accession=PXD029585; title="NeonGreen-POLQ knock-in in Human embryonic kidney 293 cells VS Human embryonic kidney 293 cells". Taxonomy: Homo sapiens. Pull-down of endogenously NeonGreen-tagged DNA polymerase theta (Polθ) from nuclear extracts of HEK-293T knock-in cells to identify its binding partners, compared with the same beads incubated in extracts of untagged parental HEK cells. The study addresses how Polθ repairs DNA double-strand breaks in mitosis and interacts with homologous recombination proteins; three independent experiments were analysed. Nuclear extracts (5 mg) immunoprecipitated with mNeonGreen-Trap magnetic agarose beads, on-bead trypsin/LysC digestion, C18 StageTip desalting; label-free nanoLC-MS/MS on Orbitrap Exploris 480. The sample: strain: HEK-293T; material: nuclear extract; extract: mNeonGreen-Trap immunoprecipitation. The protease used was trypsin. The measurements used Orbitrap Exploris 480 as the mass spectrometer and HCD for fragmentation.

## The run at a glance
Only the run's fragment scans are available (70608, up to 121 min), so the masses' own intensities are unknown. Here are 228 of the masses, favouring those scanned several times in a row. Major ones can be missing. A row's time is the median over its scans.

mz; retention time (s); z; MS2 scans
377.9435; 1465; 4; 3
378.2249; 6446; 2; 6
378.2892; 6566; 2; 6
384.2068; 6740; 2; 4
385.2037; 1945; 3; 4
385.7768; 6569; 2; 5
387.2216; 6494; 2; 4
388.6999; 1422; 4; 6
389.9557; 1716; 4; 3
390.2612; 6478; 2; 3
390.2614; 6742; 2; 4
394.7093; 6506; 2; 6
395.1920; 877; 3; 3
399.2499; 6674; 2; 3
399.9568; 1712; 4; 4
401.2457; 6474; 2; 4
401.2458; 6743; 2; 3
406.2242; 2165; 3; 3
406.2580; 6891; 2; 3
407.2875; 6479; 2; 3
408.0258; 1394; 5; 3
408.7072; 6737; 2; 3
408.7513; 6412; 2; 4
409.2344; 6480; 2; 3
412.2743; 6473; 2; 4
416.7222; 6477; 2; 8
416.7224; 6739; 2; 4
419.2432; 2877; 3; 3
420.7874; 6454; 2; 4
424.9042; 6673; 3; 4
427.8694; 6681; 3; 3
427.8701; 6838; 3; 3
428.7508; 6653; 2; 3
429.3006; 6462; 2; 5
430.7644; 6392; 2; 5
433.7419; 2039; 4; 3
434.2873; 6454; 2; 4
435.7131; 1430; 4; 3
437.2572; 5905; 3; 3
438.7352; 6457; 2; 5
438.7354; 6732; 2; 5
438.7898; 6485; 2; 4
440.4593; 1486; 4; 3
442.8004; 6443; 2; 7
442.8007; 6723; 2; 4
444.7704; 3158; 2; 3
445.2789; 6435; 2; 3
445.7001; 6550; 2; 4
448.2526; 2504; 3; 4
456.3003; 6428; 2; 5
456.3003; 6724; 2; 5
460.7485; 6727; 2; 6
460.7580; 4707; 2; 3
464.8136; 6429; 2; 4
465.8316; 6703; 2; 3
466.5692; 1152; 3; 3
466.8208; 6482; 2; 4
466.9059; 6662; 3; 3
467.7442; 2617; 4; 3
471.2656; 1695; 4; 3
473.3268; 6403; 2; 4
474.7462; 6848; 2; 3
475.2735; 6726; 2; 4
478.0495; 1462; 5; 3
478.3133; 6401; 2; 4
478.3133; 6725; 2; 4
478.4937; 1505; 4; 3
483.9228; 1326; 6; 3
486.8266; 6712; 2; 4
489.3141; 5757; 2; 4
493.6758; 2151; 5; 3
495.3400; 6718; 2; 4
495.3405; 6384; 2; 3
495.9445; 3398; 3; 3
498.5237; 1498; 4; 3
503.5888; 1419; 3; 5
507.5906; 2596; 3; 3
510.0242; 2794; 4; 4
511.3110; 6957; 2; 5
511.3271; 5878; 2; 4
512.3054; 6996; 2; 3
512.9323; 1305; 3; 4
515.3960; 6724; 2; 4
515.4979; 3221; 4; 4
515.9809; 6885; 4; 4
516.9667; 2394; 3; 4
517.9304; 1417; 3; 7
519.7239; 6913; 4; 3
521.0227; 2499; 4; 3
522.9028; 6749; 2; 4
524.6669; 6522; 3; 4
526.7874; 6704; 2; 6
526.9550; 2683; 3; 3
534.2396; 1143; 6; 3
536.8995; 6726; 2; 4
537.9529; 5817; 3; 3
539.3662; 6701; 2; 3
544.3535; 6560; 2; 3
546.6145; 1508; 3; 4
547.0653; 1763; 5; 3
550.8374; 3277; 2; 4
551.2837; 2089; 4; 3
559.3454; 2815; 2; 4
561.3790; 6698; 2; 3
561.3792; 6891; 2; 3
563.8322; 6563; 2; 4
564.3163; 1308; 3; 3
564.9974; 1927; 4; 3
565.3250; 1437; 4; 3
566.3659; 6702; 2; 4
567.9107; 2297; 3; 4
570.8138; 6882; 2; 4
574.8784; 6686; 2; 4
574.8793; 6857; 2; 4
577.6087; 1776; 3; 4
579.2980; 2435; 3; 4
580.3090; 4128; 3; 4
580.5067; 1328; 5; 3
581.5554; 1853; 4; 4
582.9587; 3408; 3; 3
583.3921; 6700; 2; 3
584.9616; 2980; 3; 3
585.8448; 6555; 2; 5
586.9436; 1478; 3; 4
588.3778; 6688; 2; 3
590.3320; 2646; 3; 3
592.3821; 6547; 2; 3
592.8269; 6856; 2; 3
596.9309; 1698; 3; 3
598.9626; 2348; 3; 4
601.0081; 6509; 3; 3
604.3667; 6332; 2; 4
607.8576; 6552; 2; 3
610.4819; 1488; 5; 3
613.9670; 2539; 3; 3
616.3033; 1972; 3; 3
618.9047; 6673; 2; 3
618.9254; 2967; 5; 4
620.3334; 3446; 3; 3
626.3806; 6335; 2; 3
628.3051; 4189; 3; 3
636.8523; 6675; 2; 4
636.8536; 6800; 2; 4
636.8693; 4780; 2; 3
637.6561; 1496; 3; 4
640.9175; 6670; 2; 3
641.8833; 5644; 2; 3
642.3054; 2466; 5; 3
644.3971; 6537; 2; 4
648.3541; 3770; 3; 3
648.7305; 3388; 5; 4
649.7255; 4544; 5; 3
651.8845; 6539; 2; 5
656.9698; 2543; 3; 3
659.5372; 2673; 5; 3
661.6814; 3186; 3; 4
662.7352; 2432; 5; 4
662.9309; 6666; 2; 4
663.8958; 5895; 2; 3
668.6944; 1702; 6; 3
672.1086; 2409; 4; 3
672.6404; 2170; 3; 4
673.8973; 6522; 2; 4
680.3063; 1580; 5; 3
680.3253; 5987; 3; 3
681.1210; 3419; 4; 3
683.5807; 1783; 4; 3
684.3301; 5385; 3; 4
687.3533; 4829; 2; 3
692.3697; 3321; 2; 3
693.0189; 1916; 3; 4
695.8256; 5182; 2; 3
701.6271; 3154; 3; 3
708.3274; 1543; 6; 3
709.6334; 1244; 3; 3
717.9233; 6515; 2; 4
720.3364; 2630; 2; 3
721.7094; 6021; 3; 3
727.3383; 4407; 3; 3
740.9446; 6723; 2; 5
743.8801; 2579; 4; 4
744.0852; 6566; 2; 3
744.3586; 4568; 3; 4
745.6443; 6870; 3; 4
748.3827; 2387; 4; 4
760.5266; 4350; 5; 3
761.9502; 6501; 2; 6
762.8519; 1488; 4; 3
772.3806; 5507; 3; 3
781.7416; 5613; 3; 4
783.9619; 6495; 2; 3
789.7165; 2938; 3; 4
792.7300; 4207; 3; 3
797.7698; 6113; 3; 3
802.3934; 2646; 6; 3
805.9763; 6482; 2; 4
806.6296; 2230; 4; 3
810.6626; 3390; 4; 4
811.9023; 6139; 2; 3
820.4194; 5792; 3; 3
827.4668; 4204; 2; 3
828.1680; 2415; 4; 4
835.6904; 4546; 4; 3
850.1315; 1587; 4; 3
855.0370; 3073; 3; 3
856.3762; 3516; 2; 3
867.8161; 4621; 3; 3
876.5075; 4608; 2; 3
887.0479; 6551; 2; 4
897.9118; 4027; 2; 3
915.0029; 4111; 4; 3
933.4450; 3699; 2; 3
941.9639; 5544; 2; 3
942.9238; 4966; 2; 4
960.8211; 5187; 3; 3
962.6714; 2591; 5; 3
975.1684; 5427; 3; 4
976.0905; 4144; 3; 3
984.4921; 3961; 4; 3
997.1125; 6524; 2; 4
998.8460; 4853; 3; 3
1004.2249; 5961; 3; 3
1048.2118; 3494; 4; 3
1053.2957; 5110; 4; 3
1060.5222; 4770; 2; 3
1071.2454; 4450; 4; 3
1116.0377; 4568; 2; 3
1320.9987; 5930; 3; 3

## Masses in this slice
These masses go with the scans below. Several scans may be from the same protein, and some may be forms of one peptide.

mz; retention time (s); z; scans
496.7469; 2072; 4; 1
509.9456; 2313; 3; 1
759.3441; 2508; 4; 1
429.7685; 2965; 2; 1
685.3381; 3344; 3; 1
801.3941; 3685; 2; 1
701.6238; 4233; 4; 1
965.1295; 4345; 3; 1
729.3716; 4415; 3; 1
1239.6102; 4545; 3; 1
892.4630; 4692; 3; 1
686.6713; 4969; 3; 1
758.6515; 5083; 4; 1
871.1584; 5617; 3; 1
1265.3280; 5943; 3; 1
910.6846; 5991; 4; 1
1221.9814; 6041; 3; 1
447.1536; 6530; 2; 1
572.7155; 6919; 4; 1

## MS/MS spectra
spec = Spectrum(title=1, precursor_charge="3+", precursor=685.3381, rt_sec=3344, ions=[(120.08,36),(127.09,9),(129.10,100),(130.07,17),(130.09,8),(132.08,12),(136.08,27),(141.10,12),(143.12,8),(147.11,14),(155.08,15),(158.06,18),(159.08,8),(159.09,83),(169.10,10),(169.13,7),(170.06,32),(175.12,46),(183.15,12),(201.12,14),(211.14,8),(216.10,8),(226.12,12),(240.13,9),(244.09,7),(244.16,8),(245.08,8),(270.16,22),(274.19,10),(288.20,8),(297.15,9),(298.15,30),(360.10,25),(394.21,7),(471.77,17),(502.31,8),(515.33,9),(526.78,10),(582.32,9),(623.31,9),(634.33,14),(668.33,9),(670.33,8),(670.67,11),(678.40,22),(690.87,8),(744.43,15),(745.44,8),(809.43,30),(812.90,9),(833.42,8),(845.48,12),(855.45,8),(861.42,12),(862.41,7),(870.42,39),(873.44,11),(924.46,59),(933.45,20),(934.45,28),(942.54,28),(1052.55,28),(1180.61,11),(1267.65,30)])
Peptide candidates:
- WKDEDISQKDMYNIIR (99%)
Peak labels:
* 136.08 = imm Y
* 159.09 = imm W
* 175.12 = y1
* 201.12 = internal-IS
* 216.10 = internal-SQ
* 245.08 = internal-DE
* 288.20 = y2
* 298.15 = b2-17
* 360.10 = internal-DED
* 515.33 = y4
* 526.78 = y8^2+
* 634.33 = y10^2+
* 678.40 = y5
* 690.87 = y11^2+
* 809.43 = y6
* 812.90 = y13^2+
* 861.42 = y14-18^2+
* 870.42 = y14^2+
* 924.46 = y7
* 934.45 = y15^2+
* 1052.55 = y8
* 1180.61 = y9
* 1267.65 = y10

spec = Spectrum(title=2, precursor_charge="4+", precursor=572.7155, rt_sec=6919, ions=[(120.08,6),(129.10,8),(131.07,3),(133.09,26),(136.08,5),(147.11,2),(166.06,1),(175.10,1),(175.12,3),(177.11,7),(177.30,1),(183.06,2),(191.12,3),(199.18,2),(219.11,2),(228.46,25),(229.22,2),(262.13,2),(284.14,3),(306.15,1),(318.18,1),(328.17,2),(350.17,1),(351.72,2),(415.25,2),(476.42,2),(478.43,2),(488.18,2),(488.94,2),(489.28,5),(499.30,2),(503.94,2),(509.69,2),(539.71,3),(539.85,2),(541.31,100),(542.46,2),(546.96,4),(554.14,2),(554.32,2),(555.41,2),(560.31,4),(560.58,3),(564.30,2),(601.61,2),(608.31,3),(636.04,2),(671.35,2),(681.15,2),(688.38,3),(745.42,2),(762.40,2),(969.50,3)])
Peptide candidates: unidentified

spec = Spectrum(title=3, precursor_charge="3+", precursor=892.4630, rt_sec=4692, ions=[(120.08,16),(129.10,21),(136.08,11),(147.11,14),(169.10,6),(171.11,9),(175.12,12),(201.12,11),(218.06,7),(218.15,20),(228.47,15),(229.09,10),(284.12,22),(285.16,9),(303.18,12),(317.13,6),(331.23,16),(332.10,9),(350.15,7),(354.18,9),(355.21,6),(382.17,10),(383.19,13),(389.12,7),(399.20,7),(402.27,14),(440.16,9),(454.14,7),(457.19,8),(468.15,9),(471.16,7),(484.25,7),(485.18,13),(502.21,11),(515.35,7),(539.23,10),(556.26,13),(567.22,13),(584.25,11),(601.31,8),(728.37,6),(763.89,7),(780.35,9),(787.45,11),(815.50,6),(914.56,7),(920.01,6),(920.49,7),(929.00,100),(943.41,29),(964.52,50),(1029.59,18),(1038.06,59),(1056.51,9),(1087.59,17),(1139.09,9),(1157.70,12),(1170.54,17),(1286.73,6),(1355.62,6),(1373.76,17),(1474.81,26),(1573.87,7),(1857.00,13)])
Peptide candidates:
- LGNNCVFAPADVTSEKDVQTALALAK (99%)
Peak labels:
* 120.08 = imm F
* 129.10 = y1-18
* 147.11 = y1
* 169.10 = internal-AP
* 171.11 = b2
* 201.12 = y2-17
* 218.06 = internal-NC
* 218.15 = y2
* 229.09 = internal-NN
* 284.12 = internal-PAD
* 285.16 = b3
* 317.13 = internal-NCV
* 331.23 = y3
* 332.10 = internal-NNC
* 350.15 = internal-CVF
* 382.17 = b4-17
* 383.19 = internal-PADV
* 399.20 = b4
* 402.27 = y4
* 485.18 = b5-17
* 502.21 = b5
* 515.35 = y5
* 584.25 = b6-17
* 787.45 = y15^2+
* 815.50 = y8
* 914.56 = y9
* 920.01 = y18-18^2+
* 920.49 = y18-17^2+
* 929.00 = y18^2+
* 964.52 = y19^2+
* 1029.59 = y10
* 1038.06 = y20^2+
* 1087.59 = y21^2+
* 1139.09 = y22^2+
* 1157.70 = y11
* 1286.73 = y12
* 1373.76 = y13
* 1474.81 = y14
* 1573.87 = y15
* 1857.00 = y18
Likely co-fragmented peptide: LSLDGQNIYNACCTLR [z=2] - y1 175.12, y7 780.35, y8 943.41, y10 1170.54, y12 1355.62

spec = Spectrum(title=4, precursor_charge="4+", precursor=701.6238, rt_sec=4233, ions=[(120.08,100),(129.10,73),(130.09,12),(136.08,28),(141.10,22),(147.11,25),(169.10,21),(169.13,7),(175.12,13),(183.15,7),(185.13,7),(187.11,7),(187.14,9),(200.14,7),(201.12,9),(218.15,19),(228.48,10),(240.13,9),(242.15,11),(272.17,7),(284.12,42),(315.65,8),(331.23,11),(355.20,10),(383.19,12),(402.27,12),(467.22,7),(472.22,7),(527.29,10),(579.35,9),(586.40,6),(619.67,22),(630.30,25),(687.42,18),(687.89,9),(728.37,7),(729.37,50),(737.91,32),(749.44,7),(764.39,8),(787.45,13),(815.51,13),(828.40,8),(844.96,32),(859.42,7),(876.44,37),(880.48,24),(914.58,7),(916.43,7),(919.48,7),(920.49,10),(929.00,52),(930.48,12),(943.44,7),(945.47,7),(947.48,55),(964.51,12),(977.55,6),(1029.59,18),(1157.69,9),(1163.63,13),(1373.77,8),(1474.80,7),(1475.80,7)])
Against scan 3, the neutral mass is about 128.10 Da heavier. Recurring here: that scan's y4, y10, y11, y13, y14, y15^2+, y18^2+ and y19^2+. Shifted by that mass: scan 3's b4 to 527.29 (b5 here), b5 to 630.30 (b6 here).
Peptide candidates:
- KLGNNCVFAPADVTSEKDVQTALALAK (99%)
Peak labels:
* 120.08 = imm F
* 129.10 = y1-18
* 130.09 = y1-17
* 141.10 = b3-18^2+
* 147.11 = y1
* 169.10 = internal-AP
* 185.13 = internal-AL
* 200.14 = y2-18
* 201.12 = y2-17
* 218.15 = y2
* 240.13 = internal-APA
* 284.12 = internal-PAD
* 315.65 = b6^2+
* 331.23 = y3
* 383.19 = internal-PADV
* 402.27 = y4
* 527.29 = b5
* 579.35 = y11^2+
* 619.67 = y18^3+
* 630.30 = b6
* 729.37 = b7
* 737.91 = y14^2+
* 787.45 = y15^2+
* 844.96 = y16^2+
* 859.42 = b8-17
* 876.44 = b8
* 880.48 = y17^2+
* 919.48 = a9
* 920.49 = y18-17^2+
* 929.00 = y18^2+
* 947.48 = b9
* 964.51 = y19^2+
* 1029.59 = y10
* 1157.69 = y11
* 1373.77 = y13
* 1474.80 = y14
* 1475.80 = y14 13C

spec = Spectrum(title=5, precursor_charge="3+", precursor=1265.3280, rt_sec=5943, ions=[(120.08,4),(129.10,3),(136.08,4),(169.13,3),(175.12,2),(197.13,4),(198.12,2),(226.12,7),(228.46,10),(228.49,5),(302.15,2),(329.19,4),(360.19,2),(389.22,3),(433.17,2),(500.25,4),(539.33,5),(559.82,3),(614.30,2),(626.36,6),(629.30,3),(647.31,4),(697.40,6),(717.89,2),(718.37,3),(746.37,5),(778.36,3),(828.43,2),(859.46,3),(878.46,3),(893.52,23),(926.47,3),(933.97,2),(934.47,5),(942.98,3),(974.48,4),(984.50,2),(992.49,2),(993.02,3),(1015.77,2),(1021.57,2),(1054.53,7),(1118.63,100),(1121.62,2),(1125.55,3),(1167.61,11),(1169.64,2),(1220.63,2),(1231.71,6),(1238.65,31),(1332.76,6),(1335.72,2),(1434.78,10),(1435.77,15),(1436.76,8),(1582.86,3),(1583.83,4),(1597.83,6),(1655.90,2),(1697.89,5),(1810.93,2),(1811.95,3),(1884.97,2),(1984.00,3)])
Peptide candidates:
- IFQLSEAHGALAPVYGTEVLDFCTLPQPVASPIGPR (99%)
Peak labels:
* 120.08 = imm F
* 136.08 = imm Y
* 169.13 = internal-PV-28
* 175.12 = y1
* 197.13 = internal-PV
* 198.12 = internal-PQ-28
* 226.12 = internal-PQ
* 329.19 = y3
* 360.19 = internal-PVY
* 389.22 = b3
* 539.33 = y5
* 559.82 = y11^2+
* 626.36 = y6
* 647.31 = internal-PVYGTE
* 697.40 = y7
* 717.89 = b14^2+
* 718.37 = b6
* 878.46 = b17^2+
* 893.52 = y9
* 926.47 = b8
* 933.97 = b18-18^2+
* 934.47 = b18-17^2+
* 942.98 = b18^2+
* 1021.57 = y10
* 1054.53 = b10
* 1118.63 = y11
* 1167.61 = b11
* 1220.63 = b12-18
* 1231.71 = y12
* 1238.65 = b12
* 1332.76 = y13
* 1335.72 = b13
* 1434.78 = b14
* 1435.77 = y14
* 1582.86 = y15
* 1597.83 = b15
* 1697.89 = y16
* 1810.93 = y17
* 1811.95 = y17 13C
* 1884.97 = b18
* 1984.00 = b19

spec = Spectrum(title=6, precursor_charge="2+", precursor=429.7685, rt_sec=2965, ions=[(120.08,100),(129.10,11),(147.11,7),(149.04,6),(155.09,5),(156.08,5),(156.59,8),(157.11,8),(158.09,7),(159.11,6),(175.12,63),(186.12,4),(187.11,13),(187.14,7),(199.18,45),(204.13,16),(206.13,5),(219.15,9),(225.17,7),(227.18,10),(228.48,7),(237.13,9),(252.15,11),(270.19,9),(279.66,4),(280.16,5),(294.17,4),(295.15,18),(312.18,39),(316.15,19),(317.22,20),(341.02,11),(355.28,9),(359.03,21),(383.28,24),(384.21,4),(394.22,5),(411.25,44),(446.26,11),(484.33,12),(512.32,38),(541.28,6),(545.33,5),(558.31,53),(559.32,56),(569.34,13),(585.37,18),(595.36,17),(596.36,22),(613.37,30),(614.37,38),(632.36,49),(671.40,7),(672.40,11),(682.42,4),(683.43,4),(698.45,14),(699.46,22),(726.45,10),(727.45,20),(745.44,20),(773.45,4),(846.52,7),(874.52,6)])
Peptide candidates:
- ILSVELGK (99%)
Peak labels:
* 129.10 = y1-18
* 147.11 = y1
* 186.12 = y2-18
* 187.11 = y2-17
* 199.18 = a2
* 204.13 = y2
* 227.18 = b2
* 317.22 = y3
* 446.26 = y4
* 545.33 = y5
* 632.36 = y6
* 745.44 = y7
Likely co-fragmented peptide: RLLETLFVHR [z=3] - y1 175.12, b2 270.19, y2 312.18, b3 383.28, y3 411.25, b4 512.32, y4 558.31, b5 613.37, y5 671.40, b6 726.45

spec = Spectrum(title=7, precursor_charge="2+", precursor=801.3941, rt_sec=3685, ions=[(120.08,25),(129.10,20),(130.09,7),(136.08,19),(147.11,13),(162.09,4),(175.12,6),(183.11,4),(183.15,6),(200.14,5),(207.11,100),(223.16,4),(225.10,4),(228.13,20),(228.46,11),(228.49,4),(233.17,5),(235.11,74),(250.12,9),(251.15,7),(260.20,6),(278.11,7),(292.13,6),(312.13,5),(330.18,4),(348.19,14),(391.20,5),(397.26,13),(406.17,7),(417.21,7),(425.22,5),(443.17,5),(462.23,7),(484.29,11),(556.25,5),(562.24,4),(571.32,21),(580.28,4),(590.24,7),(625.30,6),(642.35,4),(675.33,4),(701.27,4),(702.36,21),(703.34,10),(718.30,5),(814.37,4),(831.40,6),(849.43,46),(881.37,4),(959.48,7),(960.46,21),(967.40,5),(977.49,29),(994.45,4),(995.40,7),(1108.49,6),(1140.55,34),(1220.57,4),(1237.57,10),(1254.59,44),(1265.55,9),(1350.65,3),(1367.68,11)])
Peptide candidates:
- SFINYQFMSSHIK (99%)
Peak labels:
* 120.08 = imm F
* 129.10 = y1-18
* 130.09 = y1-17
* 136.08 = imm Y
* 147.11 = y1
* 200.14 = internal-IN-28
* 207.11 = a2
* 223.16 = internal-HI-28
* 225.10 = internal-SH
* 228.13 = internal-IN
* 235.11 = b2
* 250.12 = internal-NY-28
* 251.15 = internal-HI
* 260.20 = y2
* 278.11 = internal-NY
* 292.13 = internal-YQ
* 312.13 = internal-SSH
* 330.18 = b3-18
* 348.19 = b3
* 391.20 = internal-INY
* 397.26 = y3
* 406.17 = internal-NYQ
* 425.22 = y7^2+
* 443.17 = internal-MSSH
* 462.23 = b4
* 484.29 = y4
* 571.32 = y5
* 625.30 = b5
* 702.36 = y6
* 849.43 = y7
* 959.48 = y8-18
* 960.46 = y8-17
* 977.49 = y8
* 1140.55 = y9
* 1237.57 = y10-17
* 1254.59 = y10
* 1350.65 = y11-17
* 1367.68 = y11

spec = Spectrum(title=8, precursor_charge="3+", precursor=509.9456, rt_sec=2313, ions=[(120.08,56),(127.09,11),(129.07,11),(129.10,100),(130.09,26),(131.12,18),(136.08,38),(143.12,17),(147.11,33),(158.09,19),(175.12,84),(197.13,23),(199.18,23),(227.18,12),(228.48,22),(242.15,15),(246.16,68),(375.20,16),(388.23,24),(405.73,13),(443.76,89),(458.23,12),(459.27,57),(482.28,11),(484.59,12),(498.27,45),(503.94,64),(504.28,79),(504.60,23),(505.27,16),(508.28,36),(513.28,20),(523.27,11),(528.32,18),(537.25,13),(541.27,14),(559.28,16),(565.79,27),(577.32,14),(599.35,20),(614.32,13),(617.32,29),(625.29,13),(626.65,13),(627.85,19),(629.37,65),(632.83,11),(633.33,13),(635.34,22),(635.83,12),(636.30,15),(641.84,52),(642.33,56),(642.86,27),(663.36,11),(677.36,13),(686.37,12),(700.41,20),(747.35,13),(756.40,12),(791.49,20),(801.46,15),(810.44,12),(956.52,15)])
Peptide candidates:
- QLRDELRLEEAR (99%)
Peak labels:
* 158.09 = y1-17
* 175.12 = y1
* 242.15 = b2
* 246.16 = y2
* 375.20 = y3
* 443.76 = y7^2+
* 503.94 = parent-18^3+
* 504.28 = parent-17^3+
* 508.28 = y8^2+
* 513.28 = b4
* 565.79 = y9^2+
* 577.32 = b9^2+
* 617.32 = y5
* 625.29 = b5-17
* 632.83 = b10-18^2+
* 633.33 = b10-17^2+
* 635.34 = y10-17^2+
* 641.84 = b10^2+
* 677.36 = b11^2+
* 756.40 = y6-17
Likely co-fragmented peptide: KGTGIAAQTAGIAAAAR [z=3] - y4 388.23, y5 459.27, b6 528.32, b7 599.35, y7 629.37, y8 700.41, y9 801.46, b11 956.52

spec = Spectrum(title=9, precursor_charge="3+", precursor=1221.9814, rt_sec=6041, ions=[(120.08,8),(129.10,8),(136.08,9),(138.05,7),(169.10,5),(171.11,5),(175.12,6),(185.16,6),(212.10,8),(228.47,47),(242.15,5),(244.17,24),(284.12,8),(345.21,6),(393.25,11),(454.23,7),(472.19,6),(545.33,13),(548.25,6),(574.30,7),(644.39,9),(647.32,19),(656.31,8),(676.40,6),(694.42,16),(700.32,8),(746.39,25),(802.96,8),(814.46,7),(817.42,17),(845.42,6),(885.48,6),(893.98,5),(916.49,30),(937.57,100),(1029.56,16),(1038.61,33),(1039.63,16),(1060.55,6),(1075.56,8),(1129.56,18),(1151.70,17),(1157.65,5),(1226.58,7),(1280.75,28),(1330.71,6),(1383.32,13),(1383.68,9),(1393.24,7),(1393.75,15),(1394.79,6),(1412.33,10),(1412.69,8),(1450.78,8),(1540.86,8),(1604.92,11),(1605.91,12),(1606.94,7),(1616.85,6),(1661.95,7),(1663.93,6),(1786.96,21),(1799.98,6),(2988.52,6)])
Peptide candidates:
- KSGGSMVVAVIQDDLDLADSGPGGLELTPPVVSLTPK isolated at M+1 (90%)
Peak labels:
* 129.10 = y1-18
* 171.11 = internal-VA
* 212.10 = internal-GPG
* 242.15 = internal-IQ
* 244.17 = y2
* 345.21 = y3
* 393.25 = internal-PPVV
* 454.23 = internal-PGGLE
* 545.33 = y5
* 548.25 = b6
* 644.39 = y6
* 647.32 = b7
* 746.39 = b8
* 802.96 = y16^2+
* 817.42 = b9
* 916.49 = b10
* 937.57 = y9
* 1029.56 = b11
* 1038.61 = y10
* 1151.70 = y11
* 1157.65 = b12
* 1280.75 = y12
* 1450.78 = y29-17^2+
* 1604.92 = y16
* 1661.95 = y17

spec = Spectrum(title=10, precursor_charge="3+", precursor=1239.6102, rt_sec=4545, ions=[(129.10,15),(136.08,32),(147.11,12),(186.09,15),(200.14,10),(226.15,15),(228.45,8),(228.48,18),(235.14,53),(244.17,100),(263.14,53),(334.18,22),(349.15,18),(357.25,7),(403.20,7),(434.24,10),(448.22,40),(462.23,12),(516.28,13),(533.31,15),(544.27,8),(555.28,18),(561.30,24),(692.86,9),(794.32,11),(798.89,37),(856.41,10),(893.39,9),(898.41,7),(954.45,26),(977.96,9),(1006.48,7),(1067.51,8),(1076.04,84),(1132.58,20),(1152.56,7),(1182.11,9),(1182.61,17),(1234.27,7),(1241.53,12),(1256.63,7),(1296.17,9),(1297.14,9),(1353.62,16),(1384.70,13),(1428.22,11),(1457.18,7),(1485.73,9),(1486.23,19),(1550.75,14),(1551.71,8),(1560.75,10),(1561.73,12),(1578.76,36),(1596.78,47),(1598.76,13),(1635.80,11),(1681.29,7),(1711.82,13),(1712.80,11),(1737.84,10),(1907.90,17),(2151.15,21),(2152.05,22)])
Peptide candidates:
- VYANIGEDTYDIVIPVKDDPDEGEARLENEIPK (99%)
Peak labels:
* 129.10 = y1-18
* 136.08 = imm Y
* 147.11 = y1
* 186.09 = internal-AN
* 226.15 = y2-18
* 235.14 = a2
* 244.17 = y2
* 263.14 = b2
* 334.18 = b3
* 349.15 = internal-YAN
* 357.25 = y3
* 448.22 = b4
* 462.23 = internal-YANI
* 533.31 = a5
* 544.27 = b5-17
* 555.28 = internal-PVKDD
* 561.30 = b5
* 692.86 = y12^2+
* 798.89 = y14^2+
* 856.41 = y15^2+
* 977.96 = y17^2+
* 1067.51 = y19-17^2+
* 1076.04 = y19^2+
* 1132.58 = y20^2+
* 1182.11 = y21^2+
* 1182.61 = y21^2+ 13C
* 1241.53 = b11
* 1296.17 = y23^2+
* 1384.70 = y12
* 1428.22 = y25^2+
* 1485.73 = y26^2+
* 1486.23 = b27-17^2+
* 1550.75 = b28-17^2+
* 1578.76 = y28^2+
* 1596.78 = y14
* 1711.82 = y15

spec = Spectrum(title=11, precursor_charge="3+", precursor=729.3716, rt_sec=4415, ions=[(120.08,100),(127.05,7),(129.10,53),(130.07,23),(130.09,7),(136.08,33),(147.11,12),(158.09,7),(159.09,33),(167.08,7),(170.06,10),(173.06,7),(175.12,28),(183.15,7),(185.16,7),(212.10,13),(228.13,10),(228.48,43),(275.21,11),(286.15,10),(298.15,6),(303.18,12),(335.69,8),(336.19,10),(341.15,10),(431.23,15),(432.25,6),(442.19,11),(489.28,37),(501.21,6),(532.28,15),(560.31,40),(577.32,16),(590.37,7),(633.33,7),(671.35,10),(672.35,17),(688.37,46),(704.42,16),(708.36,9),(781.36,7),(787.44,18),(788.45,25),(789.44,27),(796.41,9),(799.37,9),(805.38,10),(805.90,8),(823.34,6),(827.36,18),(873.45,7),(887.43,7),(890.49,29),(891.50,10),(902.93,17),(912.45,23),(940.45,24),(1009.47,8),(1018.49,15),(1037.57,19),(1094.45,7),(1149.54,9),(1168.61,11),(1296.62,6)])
Peptide candidates:
- KWVYPSEQMFWNAMLKK (99%)
Peak labels:
* 120.08 = imm F
* 129.10 = y1-18
* 130.09 = y1-17
* 136.08 = imm Y
* 147.11 = y1
* 158.09 = b2^2+
* 159.09 = imm W
* 275.21 = y2
* 298.15 = b2-17
* 442.19 = internal-PSEQ
* 577.32 = b4
* 590.37 = y5
* 704.42 = y6
* 805.38 = y13^2+
* 890.49 = y7
* 1018.49 = b8
* 1037.57 = y8
* 1149.54 = b9
* 1168.61 = y9
* 1296.62 = b10

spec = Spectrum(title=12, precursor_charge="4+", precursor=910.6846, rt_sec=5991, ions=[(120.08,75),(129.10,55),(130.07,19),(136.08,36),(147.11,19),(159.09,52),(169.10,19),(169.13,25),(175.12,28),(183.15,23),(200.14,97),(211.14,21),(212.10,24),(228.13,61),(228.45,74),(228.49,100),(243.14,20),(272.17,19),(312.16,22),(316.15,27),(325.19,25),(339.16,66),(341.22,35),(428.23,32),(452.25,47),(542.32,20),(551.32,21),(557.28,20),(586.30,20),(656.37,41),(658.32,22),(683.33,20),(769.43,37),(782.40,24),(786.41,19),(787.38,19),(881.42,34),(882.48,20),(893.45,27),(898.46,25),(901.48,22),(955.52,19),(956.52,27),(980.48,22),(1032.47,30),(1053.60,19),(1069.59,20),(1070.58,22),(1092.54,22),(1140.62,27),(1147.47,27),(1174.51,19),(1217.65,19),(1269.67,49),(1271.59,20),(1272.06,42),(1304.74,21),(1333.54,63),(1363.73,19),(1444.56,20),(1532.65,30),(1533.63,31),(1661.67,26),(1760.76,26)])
Peptide candidates:
- NLLTDVLLESPVDGWQVVEAQGEDNMETEHGSK (90%)
Peak labels:
* 129.10 = y1-18
* 147.11 = y1
* 159.09 = imm W
* 200.14 = a2
* 228.13 = b2
* 312.16 = internal-PVD
* 316.15 = internal-TDV
* 341.22 = b3
* 428.23 = y4
* 656.37 = b6
* 658.32 = y6
* 769.43 = b7
* 1147.47 = y10
* 1333.54 = y12
* 1444.56 = y13-17
* 1532.65 = y14
* 1661.67 = y15
* 1760.76 = y16

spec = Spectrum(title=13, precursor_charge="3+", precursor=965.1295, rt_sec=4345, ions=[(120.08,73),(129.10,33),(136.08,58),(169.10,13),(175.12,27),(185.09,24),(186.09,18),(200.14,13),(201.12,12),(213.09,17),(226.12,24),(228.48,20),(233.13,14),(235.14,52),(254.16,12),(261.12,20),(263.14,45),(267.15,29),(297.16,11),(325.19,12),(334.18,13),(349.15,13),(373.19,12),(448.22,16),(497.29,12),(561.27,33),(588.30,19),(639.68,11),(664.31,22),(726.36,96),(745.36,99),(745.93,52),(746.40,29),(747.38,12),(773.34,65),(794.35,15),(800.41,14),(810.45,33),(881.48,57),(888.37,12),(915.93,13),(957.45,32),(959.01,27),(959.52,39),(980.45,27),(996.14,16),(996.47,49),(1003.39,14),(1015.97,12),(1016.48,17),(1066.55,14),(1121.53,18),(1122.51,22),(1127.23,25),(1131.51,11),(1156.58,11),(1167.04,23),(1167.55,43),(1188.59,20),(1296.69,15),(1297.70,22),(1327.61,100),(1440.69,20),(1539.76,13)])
Against scan 10, this peptide measures about 823.44 Da lighter. The peaks in common include that scan's b2, b3 and b4. Moved by the same mass, divided by the ion's charge: scan 10's y12 to 561.27 (y5 here), y14 to 773.34 (y7 here), y15 to 888.37 (y8 here), y19^2+ to 664.31 (y12^2+ here), y25^2+ to 1016.48 (y18^2+ here).
Peptide candidates:
- VYANIGEDTYDIVIPVKDDPDEGEAR (99%)
Peak labels:
* 136.08 = imm Y
* 175.12 = y1
* 235.14 = a2
* 263.14 = b2
* 334.18 = b3
* 349.15 = internal-YAN
* 448.22 = b4
* 561.27 = y5
* 664.31 = y12^2+
* 747.38 = b7
* 773.34 = y7
* 888.37 = y8
* 957.45 = y17-17^2+
* 1003.39 = y9
* 1016.48 = y18^2+
* 1131.51 = y10
* 1167.04 = b21^2+
* 1167.55 = b21^2+ 13C
* 1327.61 = y12
* 1440.69 = y13
* 1539.76 = y14

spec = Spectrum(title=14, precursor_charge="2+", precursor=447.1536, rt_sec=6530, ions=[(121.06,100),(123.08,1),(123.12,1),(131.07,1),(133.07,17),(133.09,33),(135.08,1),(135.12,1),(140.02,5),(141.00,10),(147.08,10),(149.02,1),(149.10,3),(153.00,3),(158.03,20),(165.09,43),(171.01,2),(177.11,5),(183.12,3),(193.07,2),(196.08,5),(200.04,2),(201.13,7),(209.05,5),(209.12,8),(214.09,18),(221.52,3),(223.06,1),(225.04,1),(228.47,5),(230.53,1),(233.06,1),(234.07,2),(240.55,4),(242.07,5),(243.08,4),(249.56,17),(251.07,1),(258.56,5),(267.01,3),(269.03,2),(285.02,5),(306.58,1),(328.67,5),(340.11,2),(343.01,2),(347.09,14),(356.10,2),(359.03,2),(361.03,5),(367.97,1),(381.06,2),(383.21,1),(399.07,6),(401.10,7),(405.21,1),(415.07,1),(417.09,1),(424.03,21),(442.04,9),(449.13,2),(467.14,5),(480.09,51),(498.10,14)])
Peptide candidates: no peptide assigned

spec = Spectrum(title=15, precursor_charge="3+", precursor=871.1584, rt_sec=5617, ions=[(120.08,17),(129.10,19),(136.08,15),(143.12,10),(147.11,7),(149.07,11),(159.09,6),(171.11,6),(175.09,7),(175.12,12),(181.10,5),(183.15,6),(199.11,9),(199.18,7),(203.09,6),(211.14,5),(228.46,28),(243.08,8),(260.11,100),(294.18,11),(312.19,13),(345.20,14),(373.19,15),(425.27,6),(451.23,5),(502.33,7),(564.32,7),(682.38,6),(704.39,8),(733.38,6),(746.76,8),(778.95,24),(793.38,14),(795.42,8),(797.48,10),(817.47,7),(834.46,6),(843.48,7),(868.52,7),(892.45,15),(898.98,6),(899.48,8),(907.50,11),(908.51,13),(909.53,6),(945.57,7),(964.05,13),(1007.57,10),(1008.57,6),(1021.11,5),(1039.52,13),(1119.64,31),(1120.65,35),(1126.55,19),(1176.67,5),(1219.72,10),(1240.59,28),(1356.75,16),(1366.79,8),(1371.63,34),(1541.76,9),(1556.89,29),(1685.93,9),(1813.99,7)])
Peptide candidates:
- MQIPTLLQEPLSNSLKISDIITR isolated at M+1 (99%)
Peak labels:
* 171.11 = internal-PT-28
* 175.12 = y1
* 181.10 = internal-PT-18
* 183.15 = internal-IP-28
* 199.11 = internal-PT
* 211.14 = internal-IP
* 243.08 = b2-17
* 260.11 = b2
* 294.18 = internal-IPT-18
* 312.19 = internal-IPT
* 345.20 = a3
* 373.19 = b3
* 425.27 = internal-IPTL
* 502.33 = y4
* 682.38 = internal-PTLLQE
* 704.39 = y6
* 746.76 = y20^3+
* 778.95 = y14^2+
* 817.47 = y7
* 834.46 = y15-18^2+
* 843.48 = y15^2+
* 898.98 = y16-17^2+
* 899.48 = y16-17^2+ 13C
* 907.50 = y16^2+
* 908.51 = b8-17
* 945.57 = y8
* 964.05 = y17^2+
* 1119.64 = y20^2+
* 1556.89 = y14
* 1685.93 = y15
* 1813.99 = y16

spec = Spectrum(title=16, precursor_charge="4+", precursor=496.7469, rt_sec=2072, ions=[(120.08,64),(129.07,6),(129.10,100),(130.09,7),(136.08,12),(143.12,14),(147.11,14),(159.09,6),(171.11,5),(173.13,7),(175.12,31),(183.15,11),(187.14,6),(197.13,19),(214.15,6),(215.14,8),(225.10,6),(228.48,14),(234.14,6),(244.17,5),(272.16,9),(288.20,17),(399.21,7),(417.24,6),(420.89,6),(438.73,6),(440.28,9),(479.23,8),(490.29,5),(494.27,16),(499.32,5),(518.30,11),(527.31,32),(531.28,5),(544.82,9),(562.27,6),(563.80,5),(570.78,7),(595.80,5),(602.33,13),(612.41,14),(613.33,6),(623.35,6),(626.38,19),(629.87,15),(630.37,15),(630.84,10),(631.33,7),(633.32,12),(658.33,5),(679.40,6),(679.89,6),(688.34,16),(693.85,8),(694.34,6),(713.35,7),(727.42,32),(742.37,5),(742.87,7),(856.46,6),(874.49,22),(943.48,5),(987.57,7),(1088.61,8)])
Peptide candidates:
- QLGDSPAEDKSSFKPYSK (90%)
Peak labels:
* 120.08 = imm F
* 129.10 = y1-18
* 130.09 = y1-17
* 136.08 = imm Y
* 147.11 = y1
* 214.15 = a2
* 234.14 = y2
* 494.27 = y4
* 658.33 = y11^2+
* 693.85 = y12^2+
* 742.37 = y13^2+
* 742.87 = y13^2+ 13C
* 856.46 = y7
* 943.48 = y8
Likely co-fragmented peptide: KVGITLFTVSHRK [z=3] - y4 527.31, b6 612.41, y5 626.38, y6 727.42, y7 874.49

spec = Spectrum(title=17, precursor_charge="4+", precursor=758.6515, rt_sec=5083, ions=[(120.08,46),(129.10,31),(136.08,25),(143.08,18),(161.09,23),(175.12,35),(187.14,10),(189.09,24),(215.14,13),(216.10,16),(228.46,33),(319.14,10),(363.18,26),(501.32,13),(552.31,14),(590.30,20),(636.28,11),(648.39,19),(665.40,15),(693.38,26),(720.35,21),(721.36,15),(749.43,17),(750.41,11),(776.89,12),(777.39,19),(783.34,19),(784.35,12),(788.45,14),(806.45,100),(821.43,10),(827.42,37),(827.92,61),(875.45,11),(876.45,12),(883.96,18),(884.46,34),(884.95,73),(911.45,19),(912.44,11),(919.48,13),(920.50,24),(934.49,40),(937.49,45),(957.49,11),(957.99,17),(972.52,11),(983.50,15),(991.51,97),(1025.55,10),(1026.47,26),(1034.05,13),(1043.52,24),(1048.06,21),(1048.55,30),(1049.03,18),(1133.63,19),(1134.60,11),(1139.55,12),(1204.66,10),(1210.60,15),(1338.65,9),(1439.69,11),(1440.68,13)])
Peptide candidates:
- KGQTHTLEDFQRVLDVNLMGTFNVIR (90%)
Peak labels:
* 120.08 = imm F
* 175.12 = y1
* 187.14 = internal-TL-28
* 215.14 = internal-TL
* 501.32 = y4
* 590.30 = b15^3+
* 648.39 = y5
* 721.36 = b12^2+
* 749.43 = y6
* 788.45 = y7-18
* 806.45 = y7
* 876.45 = b15-17^2+
* 884.95 = b15^2+
* 919.48 = y8-18
* 934.49 = b16^2+
* 937.49 = y8
* 991.51 = b17^2+
* 1048.06 = b18^2+
* 1139.55 = b10-18

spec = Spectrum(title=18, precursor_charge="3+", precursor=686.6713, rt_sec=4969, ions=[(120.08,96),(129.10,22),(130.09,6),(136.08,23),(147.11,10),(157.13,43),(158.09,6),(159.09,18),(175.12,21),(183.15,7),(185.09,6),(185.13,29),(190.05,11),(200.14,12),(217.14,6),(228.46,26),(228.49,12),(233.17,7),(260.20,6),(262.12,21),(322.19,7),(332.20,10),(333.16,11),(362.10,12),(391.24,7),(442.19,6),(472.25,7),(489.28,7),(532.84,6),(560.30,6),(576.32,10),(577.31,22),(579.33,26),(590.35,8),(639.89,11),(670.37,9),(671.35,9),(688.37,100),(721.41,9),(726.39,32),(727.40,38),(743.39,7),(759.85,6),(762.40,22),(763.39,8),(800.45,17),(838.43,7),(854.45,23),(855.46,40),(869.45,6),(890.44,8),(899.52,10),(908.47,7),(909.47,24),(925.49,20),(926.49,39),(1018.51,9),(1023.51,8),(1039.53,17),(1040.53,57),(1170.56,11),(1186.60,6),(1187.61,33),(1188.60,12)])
Against scan 11, this peptide measures about 128.10 Da lighter. The peaks in common include that scan's b2^2+, b4, b8 and y1. Moved by the same mass: scan 11's y6 to 576.32 (y5 here), y7 to 762.40 (y6 here), y8 to 909.47 (y7 here).
Peptide candidates:
- KWVYPSEQMFWNAMLK (99%)
Peak labels:
* 120.08 = imm F
* 129.10 = y1-18
* 130.09 = y1-17
* 136.08 = imm Y
* 147.11 = y1
* 158.09 = b2^2+
* 159.09 = imm W
* 260.20 = y2
* 391.24 = y3
* 442.19 = internal-PSEQ
* 576.32 = y5
* 577.31 = b4
* 743.39 = b6-18
* 762.40 = y6
* 890.44 = b7
* 909.47 = y7
* 1018.51 = b8
Likely co-fragmented peptide: ALFNAQFGSIFR [z=2] - y1 175.12, b2 185.13, y2 322.19, b3 332.20, y5 579.33, y6 726.39, y7 854.45, y8 925.49, y9 1039.53, y10 1186.60

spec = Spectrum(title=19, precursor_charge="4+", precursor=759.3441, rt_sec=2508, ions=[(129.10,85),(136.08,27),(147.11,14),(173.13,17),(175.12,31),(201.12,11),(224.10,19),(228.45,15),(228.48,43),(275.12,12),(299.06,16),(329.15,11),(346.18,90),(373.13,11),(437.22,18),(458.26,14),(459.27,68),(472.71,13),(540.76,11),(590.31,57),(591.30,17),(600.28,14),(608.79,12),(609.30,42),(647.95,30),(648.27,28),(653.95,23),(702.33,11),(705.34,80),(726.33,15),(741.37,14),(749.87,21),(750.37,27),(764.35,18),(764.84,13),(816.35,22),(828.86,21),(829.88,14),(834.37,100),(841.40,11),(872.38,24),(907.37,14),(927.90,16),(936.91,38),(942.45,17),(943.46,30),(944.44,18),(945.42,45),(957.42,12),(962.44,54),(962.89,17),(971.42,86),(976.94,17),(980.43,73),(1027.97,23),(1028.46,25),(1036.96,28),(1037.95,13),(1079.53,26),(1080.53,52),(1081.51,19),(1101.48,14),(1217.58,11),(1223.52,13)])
Peptide candidates:
- KLTDTSKDEENHEESESLQEDMLGNR (99%)
Peak labels:
* 173.13 = internal-SL-28
* 175.12 = y1
* 201.12 = internal-SL
* 329.15 = y3-17
* 346.18 = y3
* 458.26 = b4
* 459.27 = y4
* 472.71 = y8-18^2+
* 590.31 = y5
* 653.95 = b17^3+
* 705.34 = y6
* 764.35 = b13^2+
* 828.86 = b14^2+
* 834.37 = y7
* 872.38 = b15^2+
* 927.90 = b16-18^2+
* 936.91 = b16^2+
* 944.44 = y8-18
* 945.42 = y8-17
* 962.44 = y8
* 971.42 = b17-18^2+
* 980.43 = b17^2+
* 1027.97 = b18-18^2+
* 1028.46 = b18-17^2+
* 1036.96 = b18^2+

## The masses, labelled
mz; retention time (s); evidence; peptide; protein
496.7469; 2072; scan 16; QLGDSPAEDKSSFKPYSK; ZNF703
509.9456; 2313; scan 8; QLRDELRLEEAR; GATAD2B
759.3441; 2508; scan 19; KLTDTSKDEENHEESESLQEDMLGNR; CCAR1
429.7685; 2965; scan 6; ILSVELGK; FADS1
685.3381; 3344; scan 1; WKDEDISQKDMYNIIR; HCCS
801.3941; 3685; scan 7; SFINYQFMSSHIK; ZBTB33
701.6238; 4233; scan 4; KLGNNCVFAPADVTSEKDVQTALALAK; HSD17B10
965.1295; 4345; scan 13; VYANIGEDTYDIVIPVKDDPDEGEAR; ZBTB33
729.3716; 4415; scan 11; KWVYPSEQMFWNAMLKK; HCCS
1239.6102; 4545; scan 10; VYANIGEDTYDIVIPVKDDPDEGEARLENEIPK; ZBTB33
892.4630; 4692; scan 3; LGNNCVFAPADVTSEKDVQTALALAK; HSD17B10
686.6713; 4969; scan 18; KWVYPSEQMFWNAMLK; HCCS
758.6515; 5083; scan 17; KGQTHTLEDFQRVLDVNLMGTFNVIR; HSD17B10
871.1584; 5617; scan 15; MQIPTLLQEPLSNSLKISDIITR isolated at M+1; ZBTB33
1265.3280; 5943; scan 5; IFQLSEAHGALAPVYGTEVLDFCTLPQPVASPIGPR; SRCAP
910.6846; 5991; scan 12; NLLTDVLLESPVDGWQVVEAQGEDNMETEHGSK; NCAPG2
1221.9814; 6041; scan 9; KSGGSMVVAVIQDDLDLADSGPGGLELTPPVVSLTPK isolated at M+1; SRCAP
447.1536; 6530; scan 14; no label; -
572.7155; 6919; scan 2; no label; -

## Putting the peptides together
- Scans 1, 11 and 18: 3 peptides of Holocytochrome c-type synthase (HCCS, P53701). These scans cover residues 117-133 and 137-152 of its 268 residues.
- Scans 3, 4 and 17: 3 peptides of 3-hydroxyacyl-CoA dehydrogenase type-2 (HSD17B10, Q99714). These scans cover residues 53-79 and 105-130 of its 261 residues.
- Scans 5 and 9: 2 peptides of Helicase SRCAP (SRCAP, Q6ZRS2). These scans cover residues 1904-1939 and 3080-3116 of its 3230 residues.
- Scans 7, 10, 13 and 15: 4 peptides of Transcriptional regulator Kaiso (ZBTB33, Q86T24). These scans cover residues 375-397, 433-465 and 558-570 of its 672 residues.